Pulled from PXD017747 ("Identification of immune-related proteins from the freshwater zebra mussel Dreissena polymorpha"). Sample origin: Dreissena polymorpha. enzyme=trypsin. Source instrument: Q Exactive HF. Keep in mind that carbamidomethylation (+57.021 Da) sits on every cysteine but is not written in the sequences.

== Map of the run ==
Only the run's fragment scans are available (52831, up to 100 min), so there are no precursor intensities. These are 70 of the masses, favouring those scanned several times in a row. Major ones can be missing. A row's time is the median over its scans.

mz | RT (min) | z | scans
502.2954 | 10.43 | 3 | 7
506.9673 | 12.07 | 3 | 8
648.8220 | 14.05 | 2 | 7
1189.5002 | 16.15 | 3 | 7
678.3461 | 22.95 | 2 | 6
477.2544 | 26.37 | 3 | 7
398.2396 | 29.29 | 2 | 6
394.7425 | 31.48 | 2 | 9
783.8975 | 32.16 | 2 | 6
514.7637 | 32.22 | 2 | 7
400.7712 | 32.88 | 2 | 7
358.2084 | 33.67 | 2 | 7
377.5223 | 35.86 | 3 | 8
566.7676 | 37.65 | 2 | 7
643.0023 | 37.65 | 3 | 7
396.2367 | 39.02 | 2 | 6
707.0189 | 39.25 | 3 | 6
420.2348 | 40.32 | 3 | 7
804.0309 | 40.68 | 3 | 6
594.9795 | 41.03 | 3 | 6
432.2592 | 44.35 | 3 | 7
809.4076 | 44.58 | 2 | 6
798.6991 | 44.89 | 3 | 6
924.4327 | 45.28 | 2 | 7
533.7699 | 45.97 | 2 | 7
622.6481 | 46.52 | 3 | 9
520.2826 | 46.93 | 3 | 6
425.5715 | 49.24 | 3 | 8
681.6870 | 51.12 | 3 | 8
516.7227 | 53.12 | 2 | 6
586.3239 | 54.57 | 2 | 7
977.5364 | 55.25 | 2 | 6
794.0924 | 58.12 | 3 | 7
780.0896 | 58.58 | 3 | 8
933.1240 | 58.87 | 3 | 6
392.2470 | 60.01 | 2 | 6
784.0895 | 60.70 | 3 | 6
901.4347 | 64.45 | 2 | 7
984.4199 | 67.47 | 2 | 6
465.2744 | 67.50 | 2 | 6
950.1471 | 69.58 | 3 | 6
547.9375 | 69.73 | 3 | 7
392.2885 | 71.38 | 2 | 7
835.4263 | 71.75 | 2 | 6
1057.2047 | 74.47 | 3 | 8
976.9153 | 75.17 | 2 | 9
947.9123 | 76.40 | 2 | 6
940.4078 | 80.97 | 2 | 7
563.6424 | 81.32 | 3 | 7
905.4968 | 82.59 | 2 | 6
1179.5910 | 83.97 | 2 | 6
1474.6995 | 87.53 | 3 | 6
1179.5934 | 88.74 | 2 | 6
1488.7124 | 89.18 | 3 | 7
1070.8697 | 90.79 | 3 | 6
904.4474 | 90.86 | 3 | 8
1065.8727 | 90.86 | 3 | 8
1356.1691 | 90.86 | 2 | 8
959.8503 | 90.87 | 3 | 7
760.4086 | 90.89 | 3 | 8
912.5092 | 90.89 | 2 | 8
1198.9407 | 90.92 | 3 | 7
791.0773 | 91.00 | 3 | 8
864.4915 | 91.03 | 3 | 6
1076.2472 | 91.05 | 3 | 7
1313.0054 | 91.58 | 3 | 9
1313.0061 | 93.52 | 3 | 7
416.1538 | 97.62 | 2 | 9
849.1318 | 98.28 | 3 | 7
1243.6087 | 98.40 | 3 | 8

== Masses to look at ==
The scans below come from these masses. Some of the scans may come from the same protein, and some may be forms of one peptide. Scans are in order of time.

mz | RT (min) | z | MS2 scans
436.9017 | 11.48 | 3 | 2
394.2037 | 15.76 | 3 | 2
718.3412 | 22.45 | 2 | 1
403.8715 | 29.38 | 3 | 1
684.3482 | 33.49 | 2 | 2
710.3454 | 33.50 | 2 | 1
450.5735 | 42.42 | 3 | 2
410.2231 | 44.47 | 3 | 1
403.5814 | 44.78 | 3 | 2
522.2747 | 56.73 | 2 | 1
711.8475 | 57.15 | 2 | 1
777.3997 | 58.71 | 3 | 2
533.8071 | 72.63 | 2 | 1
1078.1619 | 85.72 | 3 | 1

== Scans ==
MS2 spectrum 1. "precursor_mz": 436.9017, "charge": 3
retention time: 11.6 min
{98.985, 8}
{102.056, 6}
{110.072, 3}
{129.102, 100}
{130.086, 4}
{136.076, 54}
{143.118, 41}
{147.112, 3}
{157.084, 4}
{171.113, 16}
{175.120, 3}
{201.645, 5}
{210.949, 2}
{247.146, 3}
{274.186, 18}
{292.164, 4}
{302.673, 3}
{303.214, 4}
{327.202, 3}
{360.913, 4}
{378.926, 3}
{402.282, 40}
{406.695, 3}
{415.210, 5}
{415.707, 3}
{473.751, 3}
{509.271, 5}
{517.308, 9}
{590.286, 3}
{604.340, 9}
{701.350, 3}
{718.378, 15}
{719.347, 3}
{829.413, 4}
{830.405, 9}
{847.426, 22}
Likeliest peptide: YKAVENSDVRK, secure
What each peak is: 102.056 [immonium E], 129.102 [y1-H2O], 130.086 [y1-NH3], 136.076 [immonium Y], 143.118 [internal-AV-CO], 147.112 [y1], 171.113 [internal-AV], 201.645 [y3++], 292.164 [b2], 302.673 [y5++], 303.214 [y2], 402.282 [y3], 415.210 [y7-H2O++], 415.707 [y7-NH3++], 473.751 [y8++], 509.271 [y9++], 517.308 [y4], 604.340 [y5], 701.350 [y6-NH3], 718.378 [y6], 829.413 [y7-H2O], 830.405 [y7-NH3], 847.426 [y7]

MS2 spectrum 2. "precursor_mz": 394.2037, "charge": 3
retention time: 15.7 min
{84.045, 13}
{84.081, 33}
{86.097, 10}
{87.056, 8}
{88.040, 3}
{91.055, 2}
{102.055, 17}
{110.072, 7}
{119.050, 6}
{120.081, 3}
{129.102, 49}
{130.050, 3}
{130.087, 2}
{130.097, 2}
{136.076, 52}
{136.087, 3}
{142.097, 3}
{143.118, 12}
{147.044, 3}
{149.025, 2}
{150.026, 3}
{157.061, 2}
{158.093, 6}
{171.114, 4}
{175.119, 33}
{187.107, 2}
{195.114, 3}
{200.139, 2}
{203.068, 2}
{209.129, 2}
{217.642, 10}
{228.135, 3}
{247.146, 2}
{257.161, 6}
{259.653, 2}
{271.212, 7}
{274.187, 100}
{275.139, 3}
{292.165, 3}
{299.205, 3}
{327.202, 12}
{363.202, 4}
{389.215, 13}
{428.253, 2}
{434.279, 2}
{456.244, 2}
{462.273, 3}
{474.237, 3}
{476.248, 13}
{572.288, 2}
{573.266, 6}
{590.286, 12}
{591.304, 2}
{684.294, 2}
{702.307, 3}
Against scan 1, the neutral mass is about 128.09 Da lighter. The peaks in common include scan 1's b2. Shifted by that mass: that scan's y2 to 175.119 (y1 here), y3 to 274.187 (y2 here), y4 to 389.215 (y3 here), y5 to 476.248 (y4 here), y6 to 590.286 (y5 here).
Likeliest peptide: YKAVENSDVR, secure
What each peak is: 84.045 [immonium E-H2O], 84.081 [immonium K-NH3], 87.056 [immonium N], 88.040 [immonium D], 102.055 [immonium E], 136.076 [immonium Y], 143.118 [internal-AV-CO], 158.093 [y1-NH3], 171.114 [internal-AV], 175.119 [y1], 195.114 [y3++], 200.139 [internal-KA], 203.068 [internal-SD], 257.161 [y2-NH3], 274.187 [y2], 275.139 [b2-NH3], 292.165 [b2], 299.205 [internal-KAV], 363.202 [b3], 389.215 [y3], 428.253 [internal-KAVE], 434.279 [a4], 462.273 [b4], 476.248 [y4], 572.288 [y5-H2O], 573.266 [y5-NH3], 590.286 [y5], 591.304 [b5], 702.307 [y6-NH3]

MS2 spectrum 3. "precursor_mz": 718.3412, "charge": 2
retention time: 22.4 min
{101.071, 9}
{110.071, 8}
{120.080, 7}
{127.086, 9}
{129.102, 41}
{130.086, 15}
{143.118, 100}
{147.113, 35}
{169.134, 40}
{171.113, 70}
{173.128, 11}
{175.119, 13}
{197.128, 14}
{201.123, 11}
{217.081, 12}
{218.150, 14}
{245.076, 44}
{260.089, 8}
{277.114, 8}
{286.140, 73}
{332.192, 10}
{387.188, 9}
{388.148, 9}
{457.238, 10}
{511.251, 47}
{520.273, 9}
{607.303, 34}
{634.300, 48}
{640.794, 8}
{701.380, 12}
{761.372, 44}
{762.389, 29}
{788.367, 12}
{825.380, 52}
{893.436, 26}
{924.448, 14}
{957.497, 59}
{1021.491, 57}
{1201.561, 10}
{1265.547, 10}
Likeliest peptide: AVDEPVAM[Oxidation]SSTGQK, secure
What each peak is: 101.071 [immonium Q], 129.102 [y1-H2O], 130.086 [y1-NH3], 143.118 [a2], 147.113 [y1], 169.134 [internal-PV-CO], 171.113 [b2], 197.128 [internal-PV], 217.081 [internal-DE-CO], 245.076 [internal-DE], 286.140 [b3], 332.192 [y3], 511.251 [y10++], 520.273 [y5], 607.303 [y6], 761.372 [y8-CH4SO], 825.380 [y8], 924.448 [y9], 957.497 [y10-CH4SO], 1021.491 [y10], 1201.561 [y12-CH4SO]

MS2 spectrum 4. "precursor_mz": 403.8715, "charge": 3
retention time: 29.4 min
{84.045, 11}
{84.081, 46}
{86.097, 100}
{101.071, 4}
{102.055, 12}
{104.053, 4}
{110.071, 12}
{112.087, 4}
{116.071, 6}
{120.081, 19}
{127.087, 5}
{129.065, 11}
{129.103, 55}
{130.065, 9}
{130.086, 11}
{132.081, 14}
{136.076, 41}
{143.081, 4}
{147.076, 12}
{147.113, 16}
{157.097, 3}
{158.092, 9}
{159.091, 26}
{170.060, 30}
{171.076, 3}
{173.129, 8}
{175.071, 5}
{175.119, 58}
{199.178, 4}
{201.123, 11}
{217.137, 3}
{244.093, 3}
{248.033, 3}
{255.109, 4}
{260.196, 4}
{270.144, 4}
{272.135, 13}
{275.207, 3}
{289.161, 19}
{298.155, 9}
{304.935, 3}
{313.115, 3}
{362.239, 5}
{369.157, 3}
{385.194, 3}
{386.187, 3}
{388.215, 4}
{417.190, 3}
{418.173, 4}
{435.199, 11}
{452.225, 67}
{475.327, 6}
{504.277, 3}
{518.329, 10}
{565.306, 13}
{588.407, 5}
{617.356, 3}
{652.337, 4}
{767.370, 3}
Likeliest peptide: WKQDSLYNR, secure
What each peak is: 84.045 [immonium Q-NH3], 84.081 [immonium K-NH3], 86.097 [immonium L/I], 101.071 [immonium Q], 112.087 [immonium R-NH3], 136.076 [immonium Y], 158.092 [b2++], 159.091 [immonium W], 173.129 [internal-SL-CO], 175.119 [y1], 201.123 [internal-SL], 244.093 [internal-QD], 272.135 [y2-NH3], 289.161 [y2], 298.155 [b2-NH3], 435.199 [y3-NH3], 452.225 [y3], 565.306 [y4], 652.337 [y5], 767.370 [y6]

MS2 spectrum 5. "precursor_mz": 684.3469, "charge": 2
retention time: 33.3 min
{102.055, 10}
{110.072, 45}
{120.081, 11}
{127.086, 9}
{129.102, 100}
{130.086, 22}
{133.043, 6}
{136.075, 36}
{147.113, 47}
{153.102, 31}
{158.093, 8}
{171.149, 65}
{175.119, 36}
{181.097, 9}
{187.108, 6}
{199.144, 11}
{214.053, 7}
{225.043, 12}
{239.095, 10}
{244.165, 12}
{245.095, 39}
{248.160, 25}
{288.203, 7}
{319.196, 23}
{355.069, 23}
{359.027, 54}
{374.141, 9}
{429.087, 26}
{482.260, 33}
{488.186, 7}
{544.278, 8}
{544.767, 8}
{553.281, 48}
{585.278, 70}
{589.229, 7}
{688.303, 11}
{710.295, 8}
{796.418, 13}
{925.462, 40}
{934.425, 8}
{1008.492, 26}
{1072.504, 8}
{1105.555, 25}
Likeliest peptide: VVPM[Oxidation]ENTVYATK, secure
What each peak is: 102.055 [immonium E], 129.102 [y1-H2O], 130.086 [y1-NH3], 136.075 [immonium Y], 147.113 [y1], 171.149 [a2], 199.144 [b2], 248.160 [y2], 319.196 [y3], 482.260 [y4], 553.281 [y10-CH4SO++], 585.278 [y10++], 589.229 [internal-PM[Oxidation]ENT], 796.418 [y7], 925.462 [y8], 1008.492 [y9-CH4SO], 1072.504 [y9], 1105.555 [y10-CH4SO]

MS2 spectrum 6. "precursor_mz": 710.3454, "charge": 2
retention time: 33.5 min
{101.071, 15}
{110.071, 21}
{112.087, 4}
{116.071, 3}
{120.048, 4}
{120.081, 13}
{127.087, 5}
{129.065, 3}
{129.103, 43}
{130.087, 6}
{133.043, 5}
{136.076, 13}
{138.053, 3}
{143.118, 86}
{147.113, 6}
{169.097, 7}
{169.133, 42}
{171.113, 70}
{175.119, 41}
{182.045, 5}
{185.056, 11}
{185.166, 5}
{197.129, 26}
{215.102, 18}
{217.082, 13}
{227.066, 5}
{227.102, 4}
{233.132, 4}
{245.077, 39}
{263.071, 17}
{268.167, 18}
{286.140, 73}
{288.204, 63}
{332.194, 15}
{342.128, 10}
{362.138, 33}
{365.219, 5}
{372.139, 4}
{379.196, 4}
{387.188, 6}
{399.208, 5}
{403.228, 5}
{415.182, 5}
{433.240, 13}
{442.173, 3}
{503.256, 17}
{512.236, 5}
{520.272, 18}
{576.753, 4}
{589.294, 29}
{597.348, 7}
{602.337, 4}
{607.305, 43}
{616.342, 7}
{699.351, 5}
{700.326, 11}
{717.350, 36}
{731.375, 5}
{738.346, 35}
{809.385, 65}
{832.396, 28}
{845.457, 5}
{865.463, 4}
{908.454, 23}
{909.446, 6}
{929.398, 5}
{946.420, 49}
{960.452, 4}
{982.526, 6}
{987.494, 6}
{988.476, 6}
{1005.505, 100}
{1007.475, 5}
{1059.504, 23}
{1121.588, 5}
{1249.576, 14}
Compared with scan 3, the neutral mass is about 15.99 Da lighter. Shared peaks include scan 3's b2, b3, y1, y3, y5 and y6. Moved by the same mass, divided by the ion's charge: that scan's y8 to 809.385, y9 to 908.454, y10 to 1005.505, y10++ to 503.256.
Likeliest peptide: AVDEPVAMSSTGQK, secure
What each peak is: 101.071 [immonium Q], 129.103 [y1-H2O], 130.087 [y1-NH3], 143.118 [a2], 147.113 [y1], 169.133 [internal-PV-CO], 171.113 [b2], 197.129 [internal-PV], 217.082 [internal-DE-CO], 227.066 [internal-DE-H2O], 227.102 [internal-EP], 245.077 [internal-DE], 268.167 [internal-PVA], 286.140 [b3], 332.194 [y3], 342.128 [internal-DEP], 387.188 [a4], 399.208 [internal-PVAM], 415.182 [b4], 433.240 [y4], 503.256 [y10++], 512.236 [b5], 520.272 [y5], 589.294 [y6-H2O], 607.305 [y6], 738.346 [y7], 809.385 [y8], 908.454 [y9], 987.494 [y10-H2O], 988.476 [y10-NH3], 1005.505 [y10], 1249.576 [y12]
Further peaks fit a co-eluting peptide: VDM[Oxidation]INDQGEDIR (2+, m/z 710.82): 175.119 [y1], 215.102 [b2], 288.204 [y2], 362.138 [b3], 403.228 [y3], 717.350 [y6], 946.420 [y8], 1059.504 [y9]

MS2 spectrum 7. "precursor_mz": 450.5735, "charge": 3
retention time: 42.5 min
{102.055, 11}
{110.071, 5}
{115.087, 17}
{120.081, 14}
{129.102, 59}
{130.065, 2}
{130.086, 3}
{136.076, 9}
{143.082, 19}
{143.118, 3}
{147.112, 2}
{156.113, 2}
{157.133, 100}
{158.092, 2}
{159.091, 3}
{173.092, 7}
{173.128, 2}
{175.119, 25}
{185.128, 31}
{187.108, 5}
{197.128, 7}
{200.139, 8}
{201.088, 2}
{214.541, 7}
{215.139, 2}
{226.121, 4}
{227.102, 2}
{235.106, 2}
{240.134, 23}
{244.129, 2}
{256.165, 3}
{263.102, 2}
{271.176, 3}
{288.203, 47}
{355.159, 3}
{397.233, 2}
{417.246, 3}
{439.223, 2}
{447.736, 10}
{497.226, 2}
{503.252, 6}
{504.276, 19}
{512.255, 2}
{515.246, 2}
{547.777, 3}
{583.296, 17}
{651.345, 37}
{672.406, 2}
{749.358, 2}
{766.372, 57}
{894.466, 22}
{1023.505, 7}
Likeliest peptide: ALAAEKDFSEIR, secure
What each peak is: 102.055 [immonium E], 115.087 [internal-AA-CO], 120.081 [immonium F], 143.082 [internal-AA], 157.133 [a2], 158.092 [y1-NH3], 173.092 [internal-AE-CO], 175.119 [y1], 185.128 [b2], 201.088 [internal-AE], 235.106 [internal-FS], 244.129 [y4-NH3++], 256.165 [b3], 263.102 [internal-DF], 271.176 [y2-NH3], 288.203 [y2], 417.246 [y3], 439.223 [y7-NH3++], 447.736 [y7++], 503.252 [y8-H2O++], 504.276 [y4], 512.255 [y8++], 547.777 [y9++], 583.296 [y10++], 651.345 [y5], 766.372 [y6], 894.466 [y7], 1023.505 [y8]

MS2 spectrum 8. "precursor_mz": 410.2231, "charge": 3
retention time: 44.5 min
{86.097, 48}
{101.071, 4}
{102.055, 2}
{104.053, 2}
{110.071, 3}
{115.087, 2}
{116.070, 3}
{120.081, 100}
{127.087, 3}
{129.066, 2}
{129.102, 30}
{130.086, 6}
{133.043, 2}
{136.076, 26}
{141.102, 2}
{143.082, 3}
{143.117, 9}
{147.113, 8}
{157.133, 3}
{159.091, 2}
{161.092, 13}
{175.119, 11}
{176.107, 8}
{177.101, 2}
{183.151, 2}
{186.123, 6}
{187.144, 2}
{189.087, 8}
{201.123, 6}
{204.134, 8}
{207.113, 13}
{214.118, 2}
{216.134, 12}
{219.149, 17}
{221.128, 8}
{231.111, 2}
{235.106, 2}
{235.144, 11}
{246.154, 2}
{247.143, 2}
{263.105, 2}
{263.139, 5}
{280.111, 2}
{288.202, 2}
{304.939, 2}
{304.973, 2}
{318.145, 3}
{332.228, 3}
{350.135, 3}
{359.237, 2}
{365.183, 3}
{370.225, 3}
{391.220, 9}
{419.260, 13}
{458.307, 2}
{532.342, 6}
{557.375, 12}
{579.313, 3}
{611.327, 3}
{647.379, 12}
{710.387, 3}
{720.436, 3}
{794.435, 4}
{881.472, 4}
Likeliest peptide: VFTSFDISKGK, secure
What each peak is: 86.097 [immonium L/I], 120.081 [immonium F], 129.102 [y1-H2O], 130.086 [y1-NH3], 147.113 [y1], 161.092 [internal-TS-CO], 186.123 [y2-H2O], 189.087 [internal-TS], 201.123 [internal-IS], 204.134 [y2], 207.113 [internal-SF-CO], 216.134 [internal-SK], 219.149 [a2], 235.106 [internal-SF], 247.143 [b2], 332.228 [y3], 350.135 [internal-SFD], 419.260 [y4], 532.342 [y5], 647.379 [y6], 794.435 [y7], 881.472 [y8]

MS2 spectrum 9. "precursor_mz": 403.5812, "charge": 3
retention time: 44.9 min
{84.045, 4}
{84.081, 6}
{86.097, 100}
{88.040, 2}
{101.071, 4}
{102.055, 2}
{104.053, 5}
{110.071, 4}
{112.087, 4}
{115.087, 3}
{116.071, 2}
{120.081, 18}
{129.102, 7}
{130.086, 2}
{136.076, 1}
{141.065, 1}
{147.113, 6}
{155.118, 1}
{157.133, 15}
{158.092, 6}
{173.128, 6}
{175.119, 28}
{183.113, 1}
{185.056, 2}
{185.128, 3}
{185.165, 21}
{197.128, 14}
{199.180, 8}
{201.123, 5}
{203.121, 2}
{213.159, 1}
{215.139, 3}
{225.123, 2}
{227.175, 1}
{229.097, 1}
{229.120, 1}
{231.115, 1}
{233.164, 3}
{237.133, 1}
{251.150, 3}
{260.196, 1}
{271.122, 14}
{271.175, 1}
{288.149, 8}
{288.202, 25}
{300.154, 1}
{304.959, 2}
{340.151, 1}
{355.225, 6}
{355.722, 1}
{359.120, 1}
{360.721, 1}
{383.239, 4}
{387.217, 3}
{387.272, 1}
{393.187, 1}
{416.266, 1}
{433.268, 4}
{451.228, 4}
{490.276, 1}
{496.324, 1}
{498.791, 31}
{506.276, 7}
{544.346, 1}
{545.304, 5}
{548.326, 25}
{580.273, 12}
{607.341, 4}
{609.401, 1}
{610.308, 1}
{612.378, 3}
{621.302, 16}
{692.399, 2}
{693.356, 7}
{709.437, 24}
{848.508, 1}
Likeliest peptide: IVMRPPQVLR, secure
What each peak is: 84.045 [immonium Q-NH3], 86.097 [immonium L/I], 101.071 [immonium Q], 104.053 [immonium M], 112.087 [immonium R-NH3], 158.092 [y1-NH3], 175.119 [y1], 185.165 [a2], 203.121 [internal-VM-CO], 213.159 [b2], 231.115 [internal-VM], 271.175 [y2-NH3], 288.149 [internal-MR], 288.202 [y2], 355.225 [y6++], 387.217 [internal-VMR], 387.272 [y3], 433.268 [y7++], 490.276 [y8-NH3++], 498.791 [y8++], 548.326 [y9++], 612.378 [y5], 692.399 [y6-NH3], 709.437 [y6], 848.508 [y7-NH3]

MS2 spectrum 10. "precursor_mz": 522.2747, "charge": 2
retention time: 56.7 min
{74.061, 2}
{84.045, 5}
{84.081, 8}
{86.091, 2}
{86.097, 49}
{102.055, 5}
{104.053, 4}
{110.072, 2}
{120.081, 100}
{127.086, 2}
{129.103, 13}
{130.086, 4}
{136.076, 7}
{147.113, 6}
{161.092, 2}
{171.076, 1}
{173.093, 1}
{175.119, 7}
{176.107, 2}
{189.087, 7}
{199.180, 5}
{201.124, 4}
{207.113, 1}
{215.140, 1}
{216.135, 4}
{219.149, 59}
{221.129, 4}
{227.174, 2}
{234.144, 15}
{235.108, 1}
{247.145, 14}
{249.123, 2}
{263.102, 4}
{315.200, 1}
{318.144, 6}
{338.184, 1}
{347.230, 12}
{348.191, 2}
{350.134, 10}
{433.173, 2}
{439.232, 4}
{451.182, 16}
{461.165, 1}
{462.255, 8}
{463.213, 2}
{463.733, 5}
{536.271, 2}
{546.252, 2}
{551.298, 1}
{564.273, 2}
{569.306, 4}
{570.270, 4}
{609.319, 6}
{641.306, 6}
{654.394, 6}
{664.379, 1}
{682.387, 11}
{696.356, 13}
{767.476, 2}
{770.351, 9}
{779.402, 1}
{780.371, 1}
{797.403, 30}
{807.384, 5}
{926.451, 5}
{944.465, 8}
Compared with scan 8, this peptide measures about 185.11 Da lighter. The peaks in common include scan 8's b2 and y1. Shifted by that mass: scan 8's y4 to 234.144 (y2 here), y5 to 347.230 (y3 here), y6 to 462.255 (y4 here), y7 to 609.319 (y5 here), y8 to 696.356 (y6 here).
Likeliest peptide: VFTSFDISK, secure
What each peak is: 74.061 [immonium T], 84.081 [immonium K-NH3], 86.097 [immonium L/I], 120.081 [immonium F], 129.103 [y1-H2O], 130.086 [y1-NH3], 147.113 [y1], 161.092 [internal-TS-CO], 171.076 [internal-TS-H2O], 189.087 [internal-TS], 201.124 [internal-IS], 207.113 [internal-SF-CO], 216.135 [y2-H2O], 219.149 [a2], 221.129 [internal-FT-CO], 234.144 [y2], 235.108 [internal-SF], 247.145 [b2], 249.123 [internal-FT], 263.102 [internal-FD], 347.230 [y3], 348.191 [b3], 350.134 [internal-SFD], 451.182 [internal-TSFD], 462.255 [y4], 463.733 [y8-H2O++], 609.319 [y5], 696.356 [y6], 780.371 [y7-NH3], 797.403 [y7], 944.465 [y8]

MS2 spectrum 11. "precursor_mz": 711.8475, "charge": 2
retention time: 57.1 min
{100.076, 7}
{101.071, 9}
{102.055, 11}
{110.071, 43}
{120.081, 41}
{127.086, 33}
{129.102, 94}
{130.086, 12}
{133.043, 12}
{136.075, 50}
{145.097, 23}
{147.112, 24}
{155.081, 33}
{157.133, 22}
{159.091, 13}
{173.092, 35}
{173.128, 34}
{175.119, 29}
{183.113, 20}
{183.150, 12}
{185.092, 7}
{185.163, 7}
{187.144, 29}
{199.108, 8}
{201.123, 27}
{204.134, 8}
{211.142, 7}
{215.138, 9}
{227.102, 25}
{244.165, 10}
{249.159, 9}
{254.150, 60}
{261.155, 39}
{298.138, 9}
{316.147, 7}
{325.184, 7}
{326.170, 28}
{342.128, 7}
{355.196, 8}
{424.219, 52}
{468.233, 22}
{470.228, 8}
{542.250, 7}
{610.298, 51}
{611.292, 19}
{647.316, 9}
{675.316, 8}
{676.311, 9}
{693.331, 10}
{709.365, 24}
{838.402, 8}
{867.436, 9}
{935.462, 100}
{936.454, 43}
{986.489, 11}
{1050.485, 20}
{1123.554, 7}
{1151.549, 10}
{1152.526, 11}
Likeliest peptide: ATVTDPEVWYGGK, secure
What each peak is: 102.055 [immonium E], 129.102 [y1-H2O], 130.086 [y1-NH3], 136.075 [immonium Y], 145.097 [a2], 147.112 [y1], 155.081 [b2-H2O], 159.091 [immonium W], 173.092 [b2], 173.128 [internal-TV-CO], 183.113 [internal-TV-H2O], 199.108 [internal-PE-CO], 201.123 [internal-TV], 204.134 [y2], 227.102 [internal-PE], 244.165 [a3], 254.150 [b3-H2O], 261.155 [y3], 298.138 [internal-VTD-H2O], 316.147 [internal-VTD], 326.170 [internal-PEV], 342.128 [internal-DPE], 355.196 [b4-H2O], 424.219 [y4], 468.233 [y8++], 470.228 [b5-H2O], 610.298 [y5], 675.316 [internal-PEVWY], 709.365 [y6], 838.402 [y7], 935.462 [y8], 1050.485 [y9]

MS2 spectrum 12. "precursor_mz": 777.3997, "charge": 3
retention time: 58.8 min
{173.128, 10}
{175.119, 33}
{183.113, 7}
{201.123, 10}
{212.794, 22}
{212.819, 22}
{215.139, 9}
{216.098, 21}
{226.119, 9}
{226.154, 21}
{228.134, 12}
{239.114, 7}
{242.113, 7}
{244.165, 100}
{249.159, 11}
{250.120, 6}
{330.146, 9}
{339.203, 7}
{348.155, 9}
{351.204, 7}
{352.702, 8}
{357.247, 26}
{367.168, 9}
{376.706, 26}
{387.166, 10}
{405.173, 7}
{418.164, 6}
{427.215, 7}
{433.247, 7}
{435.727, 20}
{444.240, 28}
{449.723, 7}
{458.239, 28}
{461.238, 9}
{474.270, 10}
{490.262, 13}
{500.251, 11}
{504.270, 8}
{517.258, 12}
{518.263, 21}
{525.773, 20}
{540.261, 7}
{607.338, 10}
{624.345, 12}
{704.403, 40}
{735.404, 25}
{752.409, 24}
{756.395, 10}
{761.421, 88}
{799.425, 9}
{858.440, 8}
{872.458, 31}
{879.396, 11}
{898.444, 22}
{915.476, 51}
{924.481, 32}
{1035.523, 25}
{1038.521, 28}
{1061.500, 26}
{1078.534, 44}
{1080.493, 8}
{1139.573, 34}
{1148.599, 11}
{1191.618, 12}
Likeliest peptide: K[Carbamyl]TITHQYYITNYGPSYLPK, favoured; alternatively [Carbamyl]-KTITHQYYITNYGPSYLPK, outside chance
The site of the modification is ambiguous.
What each peak is, assuming the first: 215.139 [internal-TI], 216.098 [internal-TN], 226.154 [y2-H2O], 239.114 [internal-TH], 242.113 [internal-GPS], 244.165 [y2], 330.146 [internal-PSY-H2O], 348.155 [internal-PSY], 352.702 [y6++], 357.247 [y3], 376.706 [b6++], 405.173 [internal-YGPS], 449.723 [b7-NH3++], 458.239 [b7++], 461.238 [internal-PSYL], 607.338 [y5], 624.345 [b5], 704.403 [y6], 752.409 [b6], 761.421 [y7], 898.444 [b7-NH3], 915.476 [b7], 924.481 [y8], 1038.521 [y9], 1061.500 [b8-NH3], 1078.534 [b8], 1139.573 [y10], 1191.618 [b9]

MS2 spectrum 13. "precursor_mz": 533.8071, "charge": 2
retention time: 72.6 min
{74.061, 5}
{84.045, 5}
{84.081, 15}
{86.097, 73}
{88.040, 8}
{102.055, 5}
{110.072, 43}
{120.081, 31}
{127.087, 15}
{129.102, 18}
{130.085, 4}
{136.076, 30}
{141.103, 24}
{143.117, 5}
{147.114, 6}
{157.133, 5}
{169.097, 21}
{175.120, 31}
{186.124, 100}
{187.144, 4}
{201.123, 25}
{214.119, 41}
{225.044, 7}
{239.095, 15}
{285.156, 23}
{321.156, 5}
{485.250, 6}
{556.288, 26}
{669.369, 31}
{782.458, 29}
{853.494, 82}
Likeliest peptide: NVAIVK[Carbamyl]DHK, favoured
What each peak is: 84.081 [immonium K-NH3], 86.097 [immonium L/I], 88.040 [immonium D], 110.072 [immonium H], 129.102 [y1-H2O], 130.085 [y1-NH3], 147.114 [y1], 186.124 [a2], 214.119 [b2], 285.156 [b3], 669.369 [y5], 782.458 [y6], 853.494 [y7]

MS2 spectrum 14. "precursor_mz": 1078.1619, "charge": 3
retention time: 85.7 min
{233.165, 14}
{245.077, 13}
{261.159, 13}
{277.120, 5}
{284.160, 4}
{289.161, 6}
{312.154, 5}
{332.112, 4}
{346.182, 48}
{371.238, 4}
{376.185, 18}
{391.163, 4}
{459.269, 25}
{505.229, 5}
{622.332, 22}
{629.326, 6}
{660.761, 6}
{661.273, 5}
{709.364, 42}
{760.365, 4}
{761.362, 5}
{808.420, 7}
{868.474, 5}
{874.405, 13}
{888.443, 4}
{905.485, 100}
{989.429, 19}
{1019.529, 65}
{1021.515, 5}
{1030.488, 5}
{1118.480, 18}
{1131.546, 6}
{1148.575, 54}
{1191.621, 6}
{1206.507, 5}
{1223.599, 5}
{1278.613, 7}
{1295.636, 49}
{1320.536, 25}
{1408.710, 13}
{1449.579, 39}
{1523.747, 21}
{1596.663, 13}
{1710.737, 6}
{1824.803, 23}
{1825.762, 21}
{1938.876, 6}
Likeliest peptide: TIREEMNDESDEFLDLFENPVSYIGGGR, secure
What each peak is: 233.165 [internal-FL-CO], 245.077 [internal-DE], 261.159 [internal-FL], 277.120 [internal-EF], 284.160 [internal-PVS], 289.161 [y3], 346.182 [y4], 371.238 [b3], 376.185 [internal-FLD], 391.163 [internal-FEN], 459.269 [y5], 505.229 [internal-DEFL], 622.332 [y6], 629.326 [b5], 660.761 [b11++], 709.364 [y7], 760.365 [b6], 808.420 [y8], 874.405 [b7], 888.443 [y9-NH3], 905.485 [y9], 989.429 [b8], 1019.529 [y10], 1118.480 [b9], 1131.546 [y11-NH3], 1148.575 [y11], 1278.613 [y12-NH3], 1295.636 [y12], 1320.536 [b11], 1408.710 [y13], 1449.579 [b12], 1523.747 [y14], 1596.663 [b13]

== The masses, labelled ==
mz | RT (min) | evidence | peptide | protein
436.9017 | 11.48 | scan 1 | YKAVENSDVRK | Integrin alpha third immunoglobulin-like domain-containing protein (A0A9D3Y2B4)
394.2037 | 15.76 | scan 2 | YKAVENSDVR | Integrin alpha third immunoglobulin-like domain-containing protein (A0A9D3Y2B4)
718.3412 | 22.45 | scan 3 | AVDEPVAM[Oxidation]SSTGQK | Integrin alpha third immunoglobulin-like domain-containing protein (A0A9D3Y2B4)
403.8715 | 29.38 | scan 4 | WKQDSLYNR | Integrin alpha third immunoglobulin-like domain-containing protein (A0A9D3Y2B4)
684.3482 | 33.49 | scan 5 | VVPM[Oxidation]ENTVYATK | Integrin alpha third immunoglobulin-like domain-containing protein (A0A9D3Y2B4)
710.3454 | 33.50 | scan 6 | AVDEPVAMSSTGQK | Integrin alpha third immunoglobulin-like domain-containing protein (A0A9D3Y2B4)
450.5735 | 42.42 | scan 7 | ALAAEKDFSEIR | Integrin alpha third immunoglobulin-like domain-containing protein (A0A9D3Y2B4)
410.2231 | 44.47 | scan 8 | VFTSFDISKGK | Integrin alpha third immunoglobulin-like domain-containing protein (A0A9D3Y2B4)
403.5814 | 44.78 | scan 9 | IVMRPPQVLR | Eukaryotic translation initiation factor 2 subunit 2 (A0A9D4ED73)
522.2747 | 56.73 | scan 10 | VFTSFDISK | Integrin alpha third immunoglobulin-like domain-containing protein (A0A9D3Y2B4)
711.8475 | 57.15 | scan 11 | ATVTDPEVWYGGK | Integrin alpha third immunoglobulin-like domain-containing protein (A0A9D3Y2B4)
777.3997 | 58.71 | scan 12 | K[Carbamyl]TITHQYYITNYGPSYLPK (site uncertain) | Integrin alpha third immunoglobulin-like domain-containing protein (A0A9D3Y2B4)
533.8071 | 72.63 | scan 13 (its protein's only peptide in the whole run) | NVAIVK[Carbamyl]DHK (uncertain) | Phorbol-ester/DAG-type domain-containing protein (A0A9D4HVZ7), if the peptide is right (rests on one peptide)
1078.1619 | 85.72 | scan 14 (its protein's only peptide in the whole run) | TIREEMNDESDEFLDLFENPVSYIGGGR | Uncharacterized protein (A0A9D4RML5) (rests on one peptide)

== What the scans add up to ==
- Scans 1, 2, 3, 4, 5, 6, 7, 8, 10, 11 and 12: 10 peptides of Integrin alpha third immunoglobulin-like domain-containing protein (DPMN_191444, A0A9D3Y2B4). These scans cover residues 95-105, 165-193, 257-270, 311-322, 327-351 and 407-415 of its 445 residues.